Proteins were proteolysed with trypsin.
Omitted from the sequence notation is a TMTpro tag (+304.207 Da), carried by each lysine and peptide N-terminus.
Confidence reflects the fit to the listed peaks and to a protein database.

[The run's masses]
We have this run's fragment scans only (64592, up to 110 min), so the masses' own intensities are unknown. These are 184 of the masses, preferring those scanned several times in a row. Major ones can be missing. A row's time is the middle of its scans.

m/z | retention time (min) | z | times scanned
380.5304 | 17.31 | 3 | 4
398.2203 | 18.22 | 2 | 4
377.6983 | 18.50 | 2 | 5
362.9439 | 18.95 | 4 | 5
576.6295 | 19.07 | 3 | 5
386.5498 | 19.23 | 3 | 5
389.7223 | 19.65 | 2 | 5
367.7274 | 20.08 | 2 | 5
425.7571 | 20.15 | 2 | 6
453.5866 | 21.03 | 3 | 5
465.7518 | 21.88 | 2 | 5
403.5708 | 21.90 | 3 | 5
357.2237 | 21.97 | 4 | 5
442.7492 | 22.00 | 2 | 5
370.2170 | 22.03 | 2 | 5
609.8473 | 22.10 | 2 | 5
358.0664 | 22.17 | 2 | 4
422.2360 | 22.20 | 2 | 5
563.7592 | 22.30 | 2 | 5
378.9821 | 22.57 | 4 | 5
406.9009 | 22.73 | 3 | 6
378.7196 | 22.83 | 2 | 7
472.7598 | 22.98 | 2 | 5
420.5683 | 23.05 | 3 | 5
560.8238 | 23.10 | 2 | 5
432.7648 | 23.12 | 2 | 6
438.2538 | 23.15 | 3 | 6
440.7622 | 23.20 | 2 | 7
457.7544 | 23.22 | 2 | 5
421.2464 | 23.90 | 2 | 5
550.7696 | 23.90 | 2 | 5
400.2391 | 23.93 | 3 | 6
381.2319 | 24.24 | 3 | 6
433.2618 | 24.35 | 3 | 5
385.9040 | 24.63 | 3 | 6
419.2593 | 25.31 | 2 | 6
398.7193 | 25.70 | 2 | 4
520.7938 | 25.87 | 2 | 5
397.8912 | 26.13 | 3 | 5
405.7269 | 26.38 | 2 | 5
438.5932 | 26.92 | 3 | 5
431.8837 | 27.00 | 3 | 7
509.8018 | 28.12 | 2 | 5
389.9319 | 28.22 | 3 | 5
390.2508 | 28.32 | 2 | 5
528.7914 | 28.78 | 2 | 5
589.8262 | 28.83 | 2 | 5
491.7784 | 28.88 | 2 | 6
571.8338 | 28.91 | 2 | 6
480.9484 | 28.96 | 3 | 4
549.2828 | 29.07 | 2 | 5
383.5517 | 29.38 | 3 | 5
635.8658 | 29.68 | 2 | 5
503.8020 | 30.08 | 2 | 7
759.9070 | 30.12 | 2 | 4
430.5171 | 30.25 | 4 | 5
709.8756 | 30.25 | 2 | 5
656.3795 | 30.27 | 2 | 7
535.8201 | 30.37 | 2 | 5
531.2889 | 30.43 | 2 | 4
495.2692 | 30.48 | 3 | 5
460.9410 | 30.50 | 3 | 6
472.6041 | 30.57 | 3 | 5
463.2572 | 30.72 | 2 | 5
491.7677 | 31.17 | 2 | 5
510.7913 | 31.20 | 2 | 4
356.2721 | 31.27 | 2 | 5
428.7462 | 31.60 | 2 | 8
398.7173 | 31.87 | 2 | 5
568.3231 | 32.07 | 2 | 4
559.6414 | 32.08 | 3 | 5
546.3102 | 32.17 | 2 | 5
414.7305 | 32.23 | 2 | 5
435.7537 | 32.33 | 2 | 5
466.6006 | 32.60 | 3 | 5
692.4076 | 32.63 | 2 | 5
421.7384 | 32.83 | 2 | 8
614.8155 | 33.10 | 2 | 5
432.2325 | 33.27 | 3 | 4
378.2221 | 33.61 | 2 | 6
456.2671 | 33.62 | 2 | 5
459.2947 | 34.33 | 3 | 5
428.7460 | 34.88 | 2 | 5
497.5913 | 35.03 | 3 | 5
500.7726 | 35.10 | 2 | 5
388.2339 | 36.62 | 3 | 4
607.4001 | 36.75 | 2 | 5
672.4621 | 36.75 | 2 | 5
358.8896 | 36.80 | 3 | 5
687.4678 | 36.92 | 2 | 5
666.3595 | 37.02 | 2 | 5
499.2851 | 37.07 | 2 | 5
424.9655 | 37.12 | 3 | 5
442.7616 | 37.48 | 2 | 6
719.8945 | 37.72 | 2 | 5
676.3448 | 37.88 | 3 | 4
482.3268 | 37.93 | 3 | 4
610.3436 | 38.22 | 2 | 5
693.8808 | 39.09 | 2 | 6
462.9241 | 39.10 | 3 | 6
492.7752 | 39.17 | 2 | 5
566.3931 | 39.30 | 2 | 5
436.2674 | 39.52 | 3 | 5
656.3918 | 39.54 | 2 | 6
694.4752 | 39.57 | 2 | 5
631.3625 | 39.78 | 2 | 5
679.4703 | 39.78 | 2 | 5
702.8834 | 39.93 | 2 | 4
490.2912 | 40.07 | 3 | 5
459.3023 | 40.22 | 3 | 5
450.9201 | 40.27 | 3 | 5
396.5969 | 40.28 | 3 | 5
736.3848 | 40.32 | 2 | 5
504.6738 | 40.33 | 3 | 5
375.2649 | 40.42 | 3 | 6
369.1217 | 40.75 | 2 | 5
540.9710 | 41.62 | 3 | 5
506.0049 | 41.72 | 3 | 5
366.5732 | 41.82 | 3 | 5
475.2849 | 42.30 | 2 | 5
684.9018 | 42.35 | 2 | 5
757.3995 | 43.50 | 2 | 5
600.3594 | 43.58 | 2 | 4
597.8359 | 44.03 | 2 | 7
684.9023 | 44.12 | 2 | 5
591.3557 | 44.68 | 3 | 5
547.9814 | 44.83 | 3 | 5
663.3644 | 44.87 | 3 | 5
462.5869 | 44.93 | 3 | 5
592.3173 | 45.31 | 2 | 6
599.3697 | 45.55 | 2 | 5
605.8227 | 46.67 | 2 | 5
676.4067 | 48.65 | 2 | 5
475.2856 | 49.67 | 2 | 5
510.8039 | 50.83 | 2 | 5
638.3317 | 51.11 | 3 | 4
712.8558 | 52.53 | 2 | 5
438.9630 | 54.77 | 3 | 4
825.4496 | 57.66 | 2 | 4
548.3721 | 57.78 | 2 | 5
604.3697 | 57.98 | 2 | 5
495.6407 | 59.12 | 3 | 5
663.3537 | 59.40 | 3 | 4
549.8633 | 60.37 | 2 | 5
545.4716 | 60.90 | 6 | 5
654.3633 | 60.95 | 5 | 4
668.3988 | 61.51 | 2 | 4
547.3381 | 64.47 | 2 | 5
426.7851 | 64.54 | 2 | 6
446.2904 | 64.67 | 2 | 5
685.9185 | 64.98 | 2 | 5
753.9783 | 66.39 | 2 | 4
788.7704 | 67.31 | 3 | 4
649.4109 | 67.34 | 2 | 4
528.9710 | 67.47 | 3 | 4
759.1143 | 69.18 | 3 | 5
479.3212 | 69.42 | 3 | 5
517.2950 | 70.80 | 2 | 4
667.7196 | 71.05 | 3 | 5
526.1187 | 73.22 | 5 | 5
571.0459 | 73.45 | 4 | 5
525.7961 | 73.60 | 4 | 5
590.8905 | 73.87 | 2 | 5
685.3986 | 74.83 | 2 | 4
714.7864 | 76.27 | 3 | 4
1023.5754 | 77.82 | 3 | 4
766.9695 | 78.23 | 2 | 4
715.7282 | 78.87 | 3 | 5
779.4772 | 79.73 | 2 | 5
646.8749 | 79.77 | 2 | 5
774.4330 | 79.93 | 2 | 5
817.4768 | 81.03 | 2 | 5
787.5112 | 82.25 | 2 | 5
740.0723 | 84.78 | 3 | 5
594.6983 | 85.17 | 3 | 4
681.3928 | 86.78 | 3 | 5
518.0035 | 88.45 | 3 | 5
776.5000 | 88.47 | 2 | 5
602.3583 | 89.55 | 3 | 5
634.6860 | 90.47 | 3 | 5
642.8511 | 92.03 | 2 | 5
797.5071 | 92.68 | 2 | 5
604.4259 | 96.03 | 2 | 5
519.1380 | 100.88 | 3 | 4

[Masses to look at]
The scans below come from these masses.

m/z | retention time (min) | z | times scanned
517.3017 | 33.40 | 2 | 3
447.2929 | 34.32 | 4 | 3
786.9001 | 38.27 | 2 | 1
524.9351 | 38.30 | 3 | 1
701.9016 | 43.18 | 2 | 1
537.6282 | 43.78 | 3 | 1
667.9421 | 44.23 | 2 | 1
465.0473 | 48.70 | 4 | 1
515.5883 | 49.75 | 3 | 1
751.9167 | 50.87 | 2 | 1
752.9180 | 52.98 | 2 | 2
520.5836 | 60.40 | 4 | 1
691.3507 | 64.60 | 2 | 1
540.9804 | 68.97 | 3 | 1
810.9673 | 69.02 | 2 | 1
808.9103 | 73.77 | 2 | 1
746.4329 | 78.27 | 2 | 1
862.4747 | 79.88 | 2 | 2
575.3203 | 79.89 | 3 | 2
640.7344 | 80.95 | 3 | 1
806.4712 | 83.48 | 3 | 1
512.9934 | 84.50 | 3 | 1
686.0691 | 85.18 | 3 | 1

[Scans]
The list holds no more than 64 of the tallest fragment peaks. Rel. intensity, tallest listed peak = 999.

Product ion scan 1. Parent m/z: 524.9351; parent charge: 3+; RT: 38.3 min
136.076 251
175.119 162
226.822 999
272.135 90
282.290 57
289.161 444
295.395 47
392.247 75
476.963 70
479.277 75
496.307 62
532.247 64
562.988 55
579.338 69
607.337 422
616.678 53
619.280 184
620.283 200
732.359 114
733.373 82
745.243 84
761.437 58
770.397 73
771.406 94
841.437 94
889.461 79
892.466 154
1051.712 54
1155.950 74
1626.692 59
Candidate: SSQYAISGADNR
Confidence: firm
Marked peaks: [(289.161, "y2"), (607.337, "b3"), (136.076, "imm(Y)"), (619.280, "y6"), (175.119, "y1"), (732.359, "y7"), (841.437, "b5"), (272.135, "y2-NH3"), (479.277, "b2"), (392.247, "b1"), (770.397, "b4"), (579.338, "a3"), (532.247, "y5")]

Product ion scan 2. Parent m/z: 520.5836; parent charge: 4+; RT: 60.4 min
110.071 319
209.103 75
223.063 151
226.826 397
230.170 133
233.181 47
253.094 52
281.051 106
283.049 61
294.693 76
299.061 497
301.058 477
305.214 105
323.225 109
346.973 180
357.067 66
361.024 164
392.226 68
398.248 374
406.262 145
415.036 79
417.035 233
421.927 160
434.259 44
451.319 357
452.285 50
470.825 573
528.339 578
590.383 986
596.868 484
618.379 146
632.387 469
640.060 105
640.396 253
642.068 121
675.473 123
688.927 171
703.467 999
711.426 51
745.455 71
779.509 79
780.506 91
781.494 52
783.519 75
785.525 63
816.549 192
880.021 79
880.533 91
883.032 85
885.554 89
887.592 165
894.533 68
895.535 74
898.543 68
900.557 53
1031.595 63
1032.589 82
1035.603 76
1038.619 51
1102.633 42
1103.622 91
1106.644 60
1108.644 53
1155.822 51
Candidate: TLALIAHDGKK
Confidence: firm
Marked peaks: [(703.467, "b4"), (590.383, "b3"), (528.339, "y4++"), (470.825, "y3++"), (596.868, "y5++"), (632.387, "y6++"), (398.248, "y5+++"), (451.319, "y1"), (110.071, "imm(H)"), (816.549, "b5"), (688.927, "y7++"), (887.592, "b6"), (421.927, "y6+++"), (406.262, "b1"), (675.473, "a4"), (305.214, "whole tag"), (209.103, "internal-AH"), (253.094, "internal-HD")]

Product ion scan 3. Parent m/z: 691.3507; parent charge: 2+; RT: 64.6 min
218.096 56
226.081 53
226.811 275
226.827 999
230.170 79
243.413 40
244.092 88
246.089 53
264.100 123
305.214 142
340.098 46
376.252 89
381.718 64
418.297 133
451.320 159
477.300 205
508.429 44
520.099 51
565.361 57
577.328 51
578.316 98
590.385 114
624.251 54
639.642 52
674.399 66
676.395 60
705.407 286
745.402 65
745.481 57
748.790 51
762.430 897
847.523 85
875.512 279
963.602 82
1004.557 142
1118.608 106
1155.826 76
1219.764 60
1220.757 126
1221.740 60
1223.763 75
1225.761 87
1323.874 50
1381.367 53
Candidate: ATIDGLENMN
Confidence: firm
Marked peaks: [(762.430, "b5"), (705.407, "b4"), (875.512, "b6"), (477.300, "b2"), (1004.557, "b7"), (305.214, "whole tag"), (264.100, "y2"), (590.385, "b3"), (1118.608, "b8"), (376.252, "b1"), (847.523, "a6"), (246.089, "y2-H2O")]

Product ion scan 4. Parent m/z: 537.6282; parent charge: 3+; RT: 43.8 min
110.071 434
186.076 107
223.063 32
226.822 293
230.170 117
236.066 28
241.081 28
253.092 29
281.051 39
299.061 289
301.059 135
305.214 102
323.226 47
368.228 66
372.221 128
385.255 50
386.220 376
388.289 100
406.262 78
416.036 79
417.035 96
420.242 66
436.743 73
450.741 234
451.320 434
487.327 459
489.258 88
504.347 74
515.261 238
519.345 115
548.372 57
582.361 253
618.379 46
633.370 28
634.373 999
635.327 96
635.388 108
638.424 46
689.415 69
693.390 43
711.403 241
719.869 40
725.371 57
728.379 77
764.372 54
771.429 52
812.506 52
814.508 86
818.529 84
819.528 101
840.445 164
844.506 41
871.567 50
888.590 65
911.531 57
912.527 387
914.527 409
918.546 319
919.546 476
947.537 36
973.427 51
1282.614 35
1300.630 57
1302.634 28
Candidate: TLDHEEMK
Confidence: firm
Marked peaks: [(634.373, "b3"), (451.320, "y1"), (110.071, "imm(H)"), (386.220, "b4++"), (582.361, "y2"), (711.403, "y3"), (515.261, "b6++"), (450.741, "b5++"), (840.445, "y4"), (519.345, "b2"), (305.214, "whole tag"), (489.258, "y5++"), (406.262, "b1"), (771.429, "b4"), (693.390, "y3-H2O"), (253.092, "internal-DH")]

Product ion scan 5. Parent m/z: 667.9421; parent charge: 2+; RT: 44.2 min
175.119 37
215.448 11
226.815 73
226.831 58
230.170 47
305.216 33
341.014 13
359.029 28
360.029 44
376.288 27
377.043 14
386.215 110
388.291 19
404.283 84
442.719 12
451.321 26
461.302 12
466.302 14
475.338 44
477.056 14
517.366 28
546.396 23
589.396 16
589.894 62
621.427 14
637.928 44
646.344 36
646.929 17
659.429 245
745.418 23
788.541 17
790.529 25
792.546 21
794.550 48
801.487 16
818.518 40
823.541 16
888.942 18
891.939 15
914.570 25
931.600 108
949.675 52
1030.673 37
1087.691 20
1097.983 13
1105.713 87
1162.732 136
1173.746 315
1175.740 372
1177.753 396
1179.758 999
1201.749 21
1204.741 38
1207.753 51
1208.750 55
Candidate: VLKPGGR
Confidence: good
Marked peaks: [(659.429, "p-NH3++"), (386.215, "y4"), (931.600, "y6"), (404.283, "b1"), (949.675, "b3"), (818.518, "y5"), (175.119, "y1"), (305.216, "whole tag"), (517.366, "b2"), (376.288, "a1"), (914.570, "y6-NH3"), (801.487, "y5-NH3"), (466.302, "y6++")]

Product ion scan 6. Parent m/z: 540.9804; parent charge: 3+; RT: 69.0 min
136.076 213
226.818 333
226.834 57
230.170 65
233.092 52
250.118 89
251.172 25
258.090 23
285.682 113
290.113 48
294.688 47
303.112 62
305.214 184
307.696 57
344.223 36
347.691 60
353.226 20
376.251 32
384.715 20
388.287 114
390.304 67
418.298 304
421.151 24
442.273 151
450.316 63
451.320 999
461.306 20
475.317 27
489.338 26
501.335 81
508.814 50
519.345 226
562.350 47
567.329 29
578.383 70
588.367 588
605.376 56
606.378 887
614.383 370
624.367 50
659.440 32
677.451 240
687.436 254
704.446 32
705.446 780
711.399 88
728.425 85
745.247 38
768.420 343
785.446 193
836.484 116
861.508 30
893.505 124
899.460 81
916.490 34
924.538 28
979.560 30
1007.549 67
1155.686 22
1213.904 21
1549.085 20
Candidate: ITSVMGNYK
Confidence: firm
Marked peaks: [(451.320, "y1"), (606.378, "b3"), (705.446, "b4"), (588.367, "b3-H2O"), (614.383, "y2"), (768.420, "y4-NH3"), (418.298, "b1"), (687.436, "b4-H2O"), (677.451, "a4"), (519.345, "b2"), (136.076, "imm(Y)"), (785.446, "y4"), (305.214, "whole tag"), (893.505, "b6"), (836.484, "b5"), (711.399, "y3-NH3"), (728.425, "y3"), (899.460, "y5-NH3"), (501.335, "b2-H2O"), (578.383, "a3"), (1007.549, "b7"), (390.304, "a1"), (303.112, "internal-MGN"), (307.696, "y2++"), (916.490, "y5"), (979.560, "a7"), (384.715, "y4-NH3++")]

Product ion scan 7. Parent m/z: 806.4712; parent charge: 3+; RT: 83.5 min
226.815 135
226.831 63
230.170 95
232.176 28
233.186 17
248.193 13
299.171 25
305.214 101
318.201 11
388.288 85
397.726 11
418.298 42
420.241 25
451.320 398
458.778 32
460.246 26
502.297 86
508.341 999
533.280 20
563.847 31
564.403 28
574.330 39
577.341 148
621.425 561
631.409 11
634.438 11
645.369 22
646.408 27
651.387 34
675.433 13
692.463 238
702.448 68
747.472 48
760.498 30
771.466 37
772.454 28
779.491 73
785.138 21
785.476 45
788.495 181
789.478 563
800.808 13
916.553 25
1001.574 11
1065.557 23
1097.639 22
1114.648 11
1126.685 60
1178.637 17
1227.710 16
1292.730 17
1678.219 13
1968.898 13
Candidate: DLLM[Oxidation]SGAGLLPLHSQLK
Confidence: firm
Marked peaks: [(451.320, "y1"), (692.463, "y3"), (305.214, "whole tag"), (779.491, "y4"), (1126.685, "y7"), (785.476, "p-CH4SO+++ 13C"), (458.778, "y5++"), (563.847, "y7++"), (564.403, "y2"), (646.408, "b3"), (420.241, "b1"), (916.553, "y5"), (299.171, "internal-GAGL"), (1065.557, "b8"), (785.138, "p-CH4SO+++"), (1178.637, "b9"), (675.433, "y3-NH3"), (1114.648, "b9-CH4SO")]

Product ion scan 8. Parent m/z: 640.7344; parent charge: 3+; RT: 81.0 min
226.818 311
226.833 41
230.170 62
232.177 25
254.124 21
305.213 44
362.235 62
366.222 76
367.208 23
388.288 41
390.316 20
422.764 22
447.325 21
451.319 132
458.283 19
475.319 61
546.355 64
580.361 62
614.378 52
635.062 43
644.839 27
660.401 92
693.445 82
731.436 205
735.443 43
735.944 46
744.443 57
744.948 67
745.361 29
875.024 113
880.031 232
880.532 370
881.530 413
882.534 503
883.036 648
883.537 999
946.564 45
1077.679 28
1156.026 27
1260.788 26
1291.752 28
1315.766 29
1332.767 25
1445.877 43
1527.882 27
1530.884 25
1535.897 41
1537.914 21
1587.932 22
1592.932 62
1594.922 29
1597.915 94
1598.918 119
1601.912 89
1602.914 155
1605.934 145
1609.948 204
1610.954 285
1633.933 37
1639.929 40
Candidate: GIANALLNRLEK
Confidence: firm
Marked peaks: [(731.436, "b5"), (451.319, "y1"), (660.401, "b4"), (693.445, "y3"), (546.355, "b3"), (362.235, "b1"), (580.361, "y2"), (475.319, "b2"), (614.378, "b9++"), (735.944, "b11++ 13C"), (946.564, "y5-NH3"), (305.213, "whole tag"), (735.443, "b11++"), (1445.877, "y10"), (635.062, "p-NH3+++"), (1260.788, "y8"), (447.325, "a2")]

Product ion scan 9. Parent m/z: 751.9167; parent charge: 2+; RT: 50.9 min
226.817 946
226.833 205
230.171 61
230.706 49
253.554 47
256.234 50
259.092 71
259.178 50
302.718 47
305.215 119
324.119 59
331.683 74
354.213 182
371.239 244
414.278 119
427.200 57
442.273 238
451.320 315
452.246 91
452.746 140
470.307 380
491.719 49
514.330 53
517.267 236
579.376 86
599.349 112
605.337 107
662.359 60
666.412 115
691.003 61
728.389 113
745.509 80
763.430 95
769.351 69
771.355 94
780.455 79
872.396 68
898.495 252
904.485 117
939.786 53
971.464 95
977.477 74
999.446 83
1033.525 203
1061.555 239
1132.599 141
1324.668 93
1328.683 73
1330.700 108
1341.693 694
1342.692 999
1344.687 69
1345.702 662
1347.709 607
Candidate: HYGIEEVPVR
Confidence: firm
Marked peaks: [(470.307, "y4"), (898.495, "y8"), (371.239, "y3"), (1061.555, "y9"), (442.273, "b1"), (517.267, "b6++"), (1033.525, "b6"), (354.213, "y3-NH3"), (1132.599, "b7"), (452.746, "b5++"), (414.278, "a1"), (305.215, "whole tag"), (904.485, "b5"), (728.389, "y6"), (599.349, "y5"), (605.337, "b2"), (662.359, "b3")]
Another precursor seems to contribute: M[Oxidation]MGETEEETLNSQK/3 at m/z 751.04, with y1 451.320, y2 579.376, y3 666.412, b4 769.351, y4 780.455, b6 999.446

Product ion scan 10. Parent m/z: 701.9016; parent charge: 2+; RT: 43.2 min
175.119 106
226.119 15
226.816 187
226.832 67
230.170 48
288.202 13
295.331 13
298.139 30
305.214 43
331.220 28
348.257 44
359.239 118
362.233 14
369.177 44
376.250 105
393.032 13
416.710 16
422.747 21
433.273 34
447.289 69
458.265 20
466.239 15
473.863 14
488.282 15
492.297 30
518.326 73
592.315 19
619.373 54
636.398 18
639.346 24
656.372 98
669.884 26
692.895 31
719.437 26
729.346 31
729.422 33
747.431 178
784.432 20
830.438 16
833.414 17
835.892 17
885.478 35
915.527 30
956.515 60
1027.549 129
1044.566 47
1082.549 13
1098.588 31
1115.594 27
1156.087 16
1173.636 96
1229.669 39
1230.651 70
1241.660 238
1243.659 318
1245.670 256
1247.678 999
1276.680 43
Candidate: AAATQPAEALR
Confidence: firm
Marked peaks: [(747.431, "b5"), (1027.549, "y10"), (359.239, "y3"), (175.119, "y1"), (376.250, "b1"), (656.372, "y6"), (518.326, "b3"), (447.289, "b2"), (956.515, "y9"), (619.373, "b4"), (1044.566, "b8"), (369.177, "internal-PAEA"), (348.257, "a1"), (305.214, "whole tag"), (885.478, "y8"), (729.422, "b5-H2O"), (692.895, "p-H2O++"), (915.527, "b7"), (298.139, "internal-PAE"), (1115.594, "b9"), (719.437, "a5"), (639.346, "y6-NH3"), (784.432, "y7"), (488.282, "y4"), (288.202, "y2")]

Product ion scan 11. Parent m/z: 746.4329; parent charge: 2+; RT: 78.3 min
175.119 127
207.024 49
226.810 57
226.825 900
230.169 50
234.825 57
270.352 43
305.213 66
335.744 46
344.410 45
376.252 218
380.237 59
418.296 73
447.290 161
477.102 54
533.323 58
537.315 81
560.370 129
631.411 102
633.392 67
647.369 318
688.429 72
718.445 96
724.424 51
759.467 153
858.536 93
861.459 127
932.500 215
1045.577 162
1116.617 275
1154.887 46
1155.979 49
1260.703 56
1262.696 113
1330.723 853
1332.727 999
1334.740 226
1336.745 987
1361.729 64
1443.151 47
Candidate: AALAGAVNTLMR
Confidence: firm
Marked peaks: [(1116.617, "y11"), (376.252, "b1"), (932.500, "y9"), (1045.577, "y10"), (447.290, "b2"), (759.467, "b6"), (560.370, "b3"), (175.119, "y1"), (861.459, "y8"), (631.411, "b4"), (858.536, "b7"), (688.429, "b5"), (305.213, "whole tag")]

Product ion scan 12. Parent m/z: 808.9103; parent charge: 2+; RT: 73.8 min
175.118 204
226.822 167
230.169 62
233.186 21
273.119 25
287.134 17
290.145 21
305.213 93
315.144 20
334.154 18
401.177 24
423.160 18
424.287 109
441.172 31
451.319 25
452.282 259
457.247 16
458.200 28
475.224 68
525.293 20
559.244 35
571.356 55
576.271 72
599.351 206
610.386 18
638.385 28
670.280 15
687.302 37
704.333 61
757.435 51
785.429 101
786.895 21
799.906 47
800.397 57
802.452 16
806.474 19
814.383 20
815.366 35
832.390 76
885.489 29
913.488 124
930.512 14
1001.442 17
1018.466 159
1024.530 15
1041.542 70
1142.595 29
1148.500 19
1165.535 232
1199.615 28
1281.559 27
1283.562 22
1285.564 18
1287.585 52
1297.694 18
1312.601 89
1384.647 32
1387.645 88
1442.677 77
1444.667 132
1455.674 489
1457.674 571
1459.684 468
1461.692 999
Candidate: FFWQQTGQDR
Confidence: firm
Marked peaks: [(452.282, "b1"), (1165.535, "y9"), (599.351, "b2"), (175.118, "y1"), (1018.466, "y8"), (913.488, "b4"), (424.287, "a1"), (785.429, "b3"), (305.213, "whole tag"), (832.390, "y7"), (576.271, "y5"), (1041.542, "b5"), (475.224, "y4"), (704.333, "y6"), (800.397, "p-NH3++"), (571.356, "a2"), (757.435, "a3"), (799.906, "p-H2O++"), (687.302, "y6-NH3"), (559.244, "y5-NH3"), (815.366, "y7-NH3"), (885.489, "a4"), (1142.595, "b6"), (1199.615, "b7"), (458.200, "y4-NH3"), (273.119, "y2-NH3"), (401.177, "y3-NH3"), (290.145, "y2"), (814.383, "y7-H2O"), (1148.500, "y9-NH3"), (287.134, "internal-QTG"), (1001.442, "y8-NH3")]

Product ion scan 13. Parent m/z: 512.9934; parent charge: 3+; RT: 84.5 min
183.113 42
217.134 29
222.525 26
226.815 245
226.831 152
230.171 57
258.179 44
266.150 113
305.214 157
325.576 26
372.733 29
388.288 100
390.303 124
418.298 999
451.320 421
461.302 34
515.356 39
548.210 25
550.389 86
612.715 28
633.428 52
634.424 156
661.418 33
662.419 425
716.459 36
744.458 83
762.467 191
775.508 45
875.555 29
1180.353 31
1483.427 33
Candidate: IPFIET[Dehydrated]VK
Confidence: good
Other candidates: IPFIE[Dehydrated]TVK (speculative)
The peaks do not settle the modification site.
Marked peaks for the first candidate: [(418.298, "b1"), (662.419, "b3"), (451.320, "y1"), (762.467, "y4"), (305.214, "whole tag"), (634.424, "a3"), (390.303, "a1"), (550.389, "y2"), (744.458, "y4-H2O"), (633.428, "y3"), (775.508, "b4"), (183.113, "internal-T[Dehydrated]V"), (515.356, "b2"), (372.733, "y4-H2O++"), (875.555, "y5")]

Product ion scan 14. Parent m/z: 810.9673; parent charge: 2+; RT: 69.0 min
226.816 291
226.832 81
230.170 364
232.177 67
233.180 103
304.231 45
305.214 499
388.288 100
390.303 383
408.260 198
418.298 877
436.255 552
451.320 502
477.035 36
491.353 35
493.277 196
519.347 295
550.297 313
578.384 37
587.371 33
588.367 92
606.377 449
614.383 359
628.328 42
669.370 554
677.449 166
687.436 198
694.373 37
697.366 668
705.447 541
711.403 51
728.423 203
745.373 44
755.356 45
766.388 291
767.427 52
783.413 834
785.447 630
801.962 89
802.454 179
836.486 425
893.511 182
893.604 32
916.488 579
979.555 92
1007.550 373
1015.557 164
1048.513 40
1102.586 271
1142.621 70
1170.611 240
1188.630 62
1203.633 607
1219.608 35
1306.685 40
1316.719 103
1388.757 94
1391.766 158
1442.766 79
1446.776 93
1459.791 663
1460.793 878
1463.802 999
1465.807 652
The same neutral mass as scan 6, at another charge and at about the same time. Recurring here: scan 6's b5, b6, b7, y1, y2, y3, y4 and y5.
Candidate: ITSVMGNYK
Confidence: firm
Marked peaks: [(418.298, "b1"), (785.447, "y4"), (1203.633, "y8"), (916.488, "y5"), (705.447, "b4"), (451.320, "y1"), (305.214, "whole tag"), (606.377, "b3"), (836.486, "b5"), (390.303, "a1"), (1007.550, "b7"), (614.383, "y2"), (519.347, "b2"), (1102.586, "y7"), (1170.611, "b8"), (728.423, "y3"), (687.436, "b4-H2O"), (893.511, "b6"), (802.454, "p-NH3++"), (677.449, "a4"), (1015.557, "y6"), (588.367, "b3-H2O"), (979.555, "a7"), (801.962, "p-H2O++"), (1142.621, "a8"), (711.403, "y3-NH3"), (578.384, "a3"), (491.353, "a2")]

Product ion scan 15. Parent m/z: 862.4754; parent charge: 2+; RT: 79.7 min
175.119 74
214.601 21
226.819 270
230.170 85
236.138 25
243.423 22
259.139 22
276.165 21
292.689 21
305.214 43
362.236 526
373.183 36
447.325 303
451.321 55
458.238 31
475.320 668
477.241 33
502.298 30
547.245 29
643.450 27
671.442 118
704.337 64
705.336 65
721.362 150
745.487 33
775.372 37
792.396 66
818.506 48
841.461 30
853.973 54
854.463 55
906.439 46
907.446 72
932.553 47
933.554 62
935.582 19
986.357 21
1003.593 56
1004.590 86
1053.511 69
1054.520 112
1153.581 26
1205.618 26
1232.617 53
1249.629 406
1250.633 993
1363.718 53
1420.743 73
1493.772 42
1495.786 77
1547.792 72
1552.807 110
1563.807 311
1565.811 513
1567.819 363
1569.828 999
Candidate: GIPVFNAPFSNTR
Confidence: firm
Marked peaks: [(475.320, "b2"), (362.236, "b1"), (1249.629, "y11"), (447.325, "a2"), (721.362, "y6"), (671.442, "b4"), (175.119, "y1"), (1053.511, "y9"), (792.396, "y7"), (704.337, "y6-NH3"), (1003.593, "b7"), (1232.617, "y11-NH3"), (818.506, "b5"), (932.553, "b6"), (906.439, "y8"), (305.214, "whole tag"), (775.372, "y7-NH3"), (373.183, "y3-NH3"), (477.241, "y4"), (458.238, "internal-PVFN"), (643.450, "a4"), (259.139, "y2-NH3"), (276.165, "y2")]

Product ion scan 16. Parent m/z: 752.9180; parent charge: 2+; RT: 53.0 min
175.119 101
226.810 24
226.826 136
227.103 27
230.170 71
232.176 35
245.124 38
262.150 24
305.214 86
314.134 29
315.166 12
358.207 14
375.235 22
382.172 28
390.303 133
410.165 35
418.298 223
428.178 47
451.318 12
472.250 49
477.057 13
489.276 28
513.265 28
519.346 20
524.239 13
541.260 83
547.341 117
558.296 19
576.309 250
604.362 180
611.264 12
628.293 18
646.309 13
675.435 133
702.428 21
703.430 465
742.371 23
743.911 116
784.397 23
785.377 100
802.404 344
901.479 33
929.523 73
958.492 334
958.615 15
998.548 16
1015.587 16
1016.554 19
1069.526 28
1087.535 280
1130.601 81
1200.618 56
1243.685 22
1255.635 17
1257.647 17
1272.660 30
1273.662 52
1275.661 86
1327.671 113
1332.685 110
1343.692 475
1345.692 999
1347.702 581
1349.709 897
Candidate: IEGVPESNISR
Confidence: firm
Marked peaks: [(703.430, "b4"), (802.404, "y7"), (958.492, "y9"), (1087.535, "y10"), (576.309, "y5"), (418.298, "b1"), (604.362, "b3"), (390.303, "a1"), (675.435, "a4"), (547.341, "b2"), (743.911, "p-H2O++"), (175.119, "y1"), (785.377, "y7-NH3"), (305.214, "whole tag"), (541.260, "internal-PESNI"), (1130.601, "b8"), (929.523, "b6"), (472.250, "y4-NH3"), (428.178, "internal-PESN"), (245.124, "y2-NH3"), (901.479, "y8"), (314.134, "internal-PES"), (1069.526, "y10-H2O"), (489.276, "y4"), (227.103, "internal-PE"), (262.150, "y2"), (784.397, "y7-H2O"), (375.235, "y3"), (1243.685, "b9"), (519.346, "a2"), (558.296, "y5-H2O"), (1016.554, "b7"), (628.293, "internal-PESNIS"), (998.548, "b7-H2O"), (358.207, "y3-NH3"), (315.166, "internal-SNI")]

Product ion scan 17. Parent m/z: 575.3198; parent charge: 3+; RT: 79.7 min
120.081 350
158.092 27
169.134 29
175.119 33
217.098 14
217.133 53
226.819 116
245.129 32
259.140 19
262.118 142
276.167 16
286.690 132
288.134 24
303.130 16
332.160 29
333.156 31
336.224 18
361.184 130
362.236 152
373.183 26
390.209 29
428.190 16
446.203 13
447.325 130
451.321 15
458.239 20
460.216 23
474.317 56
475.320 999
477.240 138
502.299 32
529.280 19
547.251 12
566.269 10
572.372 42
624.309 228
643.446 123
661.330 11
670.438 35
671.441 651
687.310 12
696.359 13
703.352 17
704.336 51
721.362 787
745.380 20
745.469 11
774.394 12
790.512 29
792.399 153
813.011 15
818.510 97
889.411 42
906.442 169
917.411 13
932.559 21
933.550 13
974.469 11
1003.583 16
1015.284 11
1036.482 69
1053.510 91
Same neutral mass as scan 15, in a different charge state and at about the same time. Recurring here: scan 15's b7, y1, y2, y4, y6, y7, y8 and y9.
Candidate: GIPVFNAPFSNTR
Confidence: firm
Marked peaks: [(475.320, "b2"), (721.362, "y6"), (671.441, "b4"), (120.081, "imm(F)"), (624.309, "y5"), (906.442, "y8"), (792.399, "y7"), (362.236, "b1"), (262.118, "internal-FN"), (477.240, "y4"), (361.184, "y6++"), (447.325, "a2"), (643.446, "a4"), (818.510, "b5"), (1053.510, "y9"), (1036.482, "y9-NH3"), (217.133, "internal-PF-CO"), (704.336, "y6-NH3"), (889.411, "y8-NH3"), (572.372, "b3"), (175.119, "y1"), (245.129, "internal-PF"), (333.156, "internal-FNA"), (332.160, "internal-PFS"), (790.512, "a5"), (390.209, "y3"), (158.092, "y1-NH3"), (373.183, "y3-NH3"), (460.216, "y4-NH3"), (932.559, "b6"), (458.239, "internal-PVFN"), (529.280, "internal-PVFNA"), (259.140, "y2-NH3"), (703.352, "y6-H2O"), (303.130, "internal-SNT"), (276.167, "y2"), (1003.583, "b7"), (446.203, "internal-PFSN"), (774.394, "y7-H2O"), (547.251, "internal-PFSNT")]

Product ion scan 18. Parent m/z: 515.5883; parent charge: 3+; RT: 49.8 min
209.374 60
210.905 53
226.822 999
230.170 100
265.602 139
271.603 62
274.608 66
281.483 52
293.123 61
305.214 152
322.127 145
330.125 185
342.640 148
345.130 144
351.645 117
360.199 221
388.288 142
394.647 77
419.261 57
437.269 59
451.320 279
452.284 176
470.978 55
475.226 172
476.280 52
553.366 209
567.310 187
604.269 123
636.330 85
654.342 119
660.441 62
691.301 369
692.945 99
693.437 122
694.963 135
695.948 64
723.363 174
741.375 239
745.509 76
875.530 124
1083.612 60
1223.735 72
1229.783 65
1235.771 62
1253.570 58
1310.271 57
Candidate: FN[Deamidated]SSLSEDGQR
Confidence: firm
Marked peaks: [(691.301, "y6"), (741.375, "b4"), (360.199, "y3"), (567.310, "b2"), (452.284, "b1"), (723.363, "b4-H2O"), (475.226, "y4"), (305.214, "whole tag"), (604.269, "y5"), (654.342, "b3"), (636.330, "b3-H2O")]

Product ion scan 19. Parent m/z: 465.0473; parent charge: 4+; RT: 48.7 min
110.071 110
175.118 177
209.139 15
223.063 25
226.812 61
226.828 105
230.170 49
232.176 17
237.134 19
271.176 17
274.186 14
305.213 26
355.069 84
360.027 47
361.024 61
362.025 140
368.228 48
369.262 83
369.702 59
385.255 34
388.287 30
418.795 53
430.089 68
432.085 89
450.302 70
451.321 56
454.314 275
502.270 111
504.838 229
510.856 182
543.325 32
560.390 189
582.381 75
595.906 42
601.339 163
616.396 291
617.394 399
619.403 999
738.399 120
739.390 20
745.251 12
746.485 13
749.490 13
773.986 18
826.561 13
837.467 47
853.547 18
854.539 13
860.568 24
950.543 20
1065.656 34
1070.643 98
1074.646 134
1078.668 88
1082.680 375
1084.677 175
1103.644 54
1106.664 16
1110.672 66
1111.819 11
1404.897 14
Candidate: KVAIVHVNNVR
Confidence: firm
Marked peaks: [(454.314, "b3++"), (560.390, "b5++"), (510.856, "b4++"), (175.118, "y1"), (601.339, "y5"), (738.399, "y6"), (502.270, "y4"), (110.071, "imm(H)"), (369.262, "b1++"), (369.702, "y6++"), (418.795, "b2++"), (837.467, "y7"), (305.213, "whole tag"), (950.543, "y8"), (274.186, "y2")]

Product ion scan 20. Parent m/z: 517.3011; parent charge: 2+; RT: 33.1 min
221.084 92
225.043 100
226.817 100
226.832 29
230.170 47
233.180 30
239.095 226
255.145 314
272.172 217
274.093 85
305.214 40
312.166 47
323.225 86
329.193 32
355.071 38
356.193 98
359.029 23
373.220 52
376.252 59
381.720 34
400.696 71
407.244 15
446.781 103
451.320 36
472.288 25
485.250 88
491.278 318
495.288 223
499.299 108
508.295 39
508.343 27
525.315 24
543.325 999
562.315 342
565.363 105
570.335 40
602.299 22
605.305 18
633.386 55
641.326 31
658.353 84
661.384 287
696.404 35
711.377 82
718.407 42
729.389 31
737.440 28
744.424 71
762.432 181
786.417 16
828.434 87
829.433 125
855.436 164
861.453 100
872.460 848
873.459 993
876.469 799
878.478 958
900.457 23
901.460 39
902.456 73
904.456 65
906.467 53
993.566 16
Candidate: ADAVTPR
Confidence: firm
Marked peaks: [(543.325, "y5"), (562.315, "b3"), (491.278, "b2"), (255.145, "y2-NH3"), (661.384, "b4"), (272.172, "y2"), (762.432, "b5"), (356.193, "y3-NH3"), (658.353, "y6"), (744.424, "b5-H2O"), (376.252, "b1"), (633.386, "a4"), (373.220, "y3"), (305.214, "whole tag"), (508.295, "p-H2O++"), (641.326, "y6-NH3"), (472.288, "y4"), (525.315, "y5-H2O")]

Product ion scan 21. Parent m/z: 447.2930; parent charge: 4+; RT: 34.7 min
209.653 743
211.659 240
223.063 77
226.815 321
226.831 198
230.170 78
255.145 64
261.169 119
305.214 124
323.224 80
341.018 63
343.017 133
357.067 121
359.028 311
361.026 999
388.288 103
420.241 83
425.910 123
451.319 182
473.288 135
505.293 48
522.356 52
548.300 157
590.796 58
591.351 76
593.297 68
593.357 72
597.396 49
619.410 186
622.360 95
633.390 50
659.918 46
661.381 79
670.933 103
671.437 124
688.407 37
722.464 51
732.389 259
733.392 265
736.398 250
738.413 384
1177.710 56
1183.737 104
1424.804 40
Candidate: no peptide assigned

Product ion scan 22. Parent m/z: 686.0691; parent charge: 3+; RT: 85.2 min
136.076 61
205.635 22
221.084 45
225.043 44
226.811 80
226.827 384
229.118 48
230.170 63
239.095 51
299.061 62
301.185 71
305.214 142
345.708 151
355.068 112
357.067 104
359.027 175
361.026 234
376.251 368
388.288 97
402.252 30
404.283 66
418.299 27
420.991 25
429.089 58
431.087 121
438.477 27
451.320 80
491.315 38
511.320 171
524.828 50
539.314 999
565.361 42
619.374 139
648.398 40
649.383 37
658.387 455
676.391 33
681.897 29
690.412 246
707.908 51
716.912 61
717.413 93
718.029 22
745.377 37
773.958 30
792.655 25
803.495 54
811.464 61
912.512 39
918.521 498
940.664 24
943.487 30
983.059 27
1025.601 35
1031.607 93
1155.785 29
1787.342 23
Candidate: VSQALDILTYT[Dehydrated]NK
Confidence: tentative
Other candidates: VSQALDILT[Dehydrated]YTNK (tentative)
The peaks do not settle the modification site.
Marked peaks for the first candidate: [(918.521, "b6"), (690.412, "b4"), (305.214, "whole tag"), (619.374, "b3"), (1031.607, "b7"), (451.320, "y1"), (404.283, "b1"), (136.076, "imm(Y)"), (811.464, "y4"), (803.495, "b5"), (565.361, "y2"), (648.398, "y3"), (912.512, "y5"), (491.315, "b2"), (1025.601, "y6")]

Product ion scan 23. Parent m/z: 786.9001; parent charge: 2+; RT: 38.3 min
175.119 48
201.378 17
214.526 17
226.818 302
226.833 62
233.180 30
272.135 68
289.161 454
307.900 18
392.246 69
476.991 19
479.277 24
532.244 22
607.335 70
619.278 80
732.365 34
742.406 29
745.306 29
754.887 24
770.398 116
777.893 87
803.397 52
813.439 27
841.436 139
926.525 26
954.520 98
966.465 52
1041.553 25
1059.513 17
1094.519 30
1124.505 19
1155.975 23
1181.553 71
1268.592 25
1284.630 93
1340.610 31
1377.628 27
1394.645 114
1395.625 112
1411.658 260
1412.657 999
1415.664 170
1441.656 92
Same neutral mass as scan 1, at another charge and at about the same time. Shared peaks include that scan's b3, b4, b5, y1, y2, y5, y6 and y7.
Candidate: SSQYAISGADNR
Confidence: firm
Marked peaks: [(289.161, "y2"), (841.436, "b5"), (770.398, "b4"), (954.520, "b6"), (1284.630, "b10"), (777.893, "p-H2O++"), (619.278, "y6"), (1181.553, "y11"), (607.335, "b3"), (392.246, "b1"), (272.135, "y2-NH3"), (803.397, "y8"), (966.465, "y9"), (175.119, "y1"), (732.365, "y7"), (1094.519, "y10"), (742.406, "a4"), (813.439, "a5"), (926.525, "a6"), (1041.553, "b7"), (479.277, "b2"), (532.244, "y5")]

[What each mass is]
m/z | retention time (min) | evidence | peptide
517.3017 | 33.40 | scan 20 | ADAVTPR
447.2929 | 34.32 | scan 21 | unknown
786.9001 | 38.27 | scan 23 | SSQYAISGADNR
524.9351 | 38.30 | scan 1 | SSQYAISGADNR
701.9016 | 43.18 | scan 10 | AAATQPAEALR
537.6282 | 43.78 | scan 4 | TLDHEEMK
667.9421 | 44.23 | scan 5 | VLKPGGR
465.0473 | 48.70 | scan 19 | KVAIVHVNNVR
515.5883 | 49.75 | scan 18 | FN[Deamidated]SSLSEDGQR
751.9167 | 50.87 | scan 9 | HYGIEEVPVR
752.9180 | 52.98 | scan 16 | IEGVPESNISR
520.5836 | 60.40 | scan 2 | TLALIAHDGKK
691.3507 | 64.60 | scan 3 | ATIDGLENMN
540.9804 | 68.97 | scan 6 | ITSVMGNYK
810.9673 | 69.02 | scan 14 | ITSVMGNYK
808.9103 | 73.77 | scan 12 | FFWQQTGQDR
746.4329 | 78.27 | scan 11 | AALAGAVNTLMR
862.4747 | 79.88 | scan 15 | GIPVFNAPFSNTR
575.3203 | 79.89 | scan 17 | GIPVFNAPFSNTR
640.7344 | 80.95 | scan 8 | GIANALLNRLEK
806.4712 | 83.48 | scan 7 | DLLM[Oxidation]SGAGLLPLHSQLK
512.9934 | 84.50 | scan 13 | IPFIET[Dehydrated]VK (site uncertain)
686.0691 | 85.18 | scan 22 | VSQALDILTYT[Dehydrated]NK (site uncertain)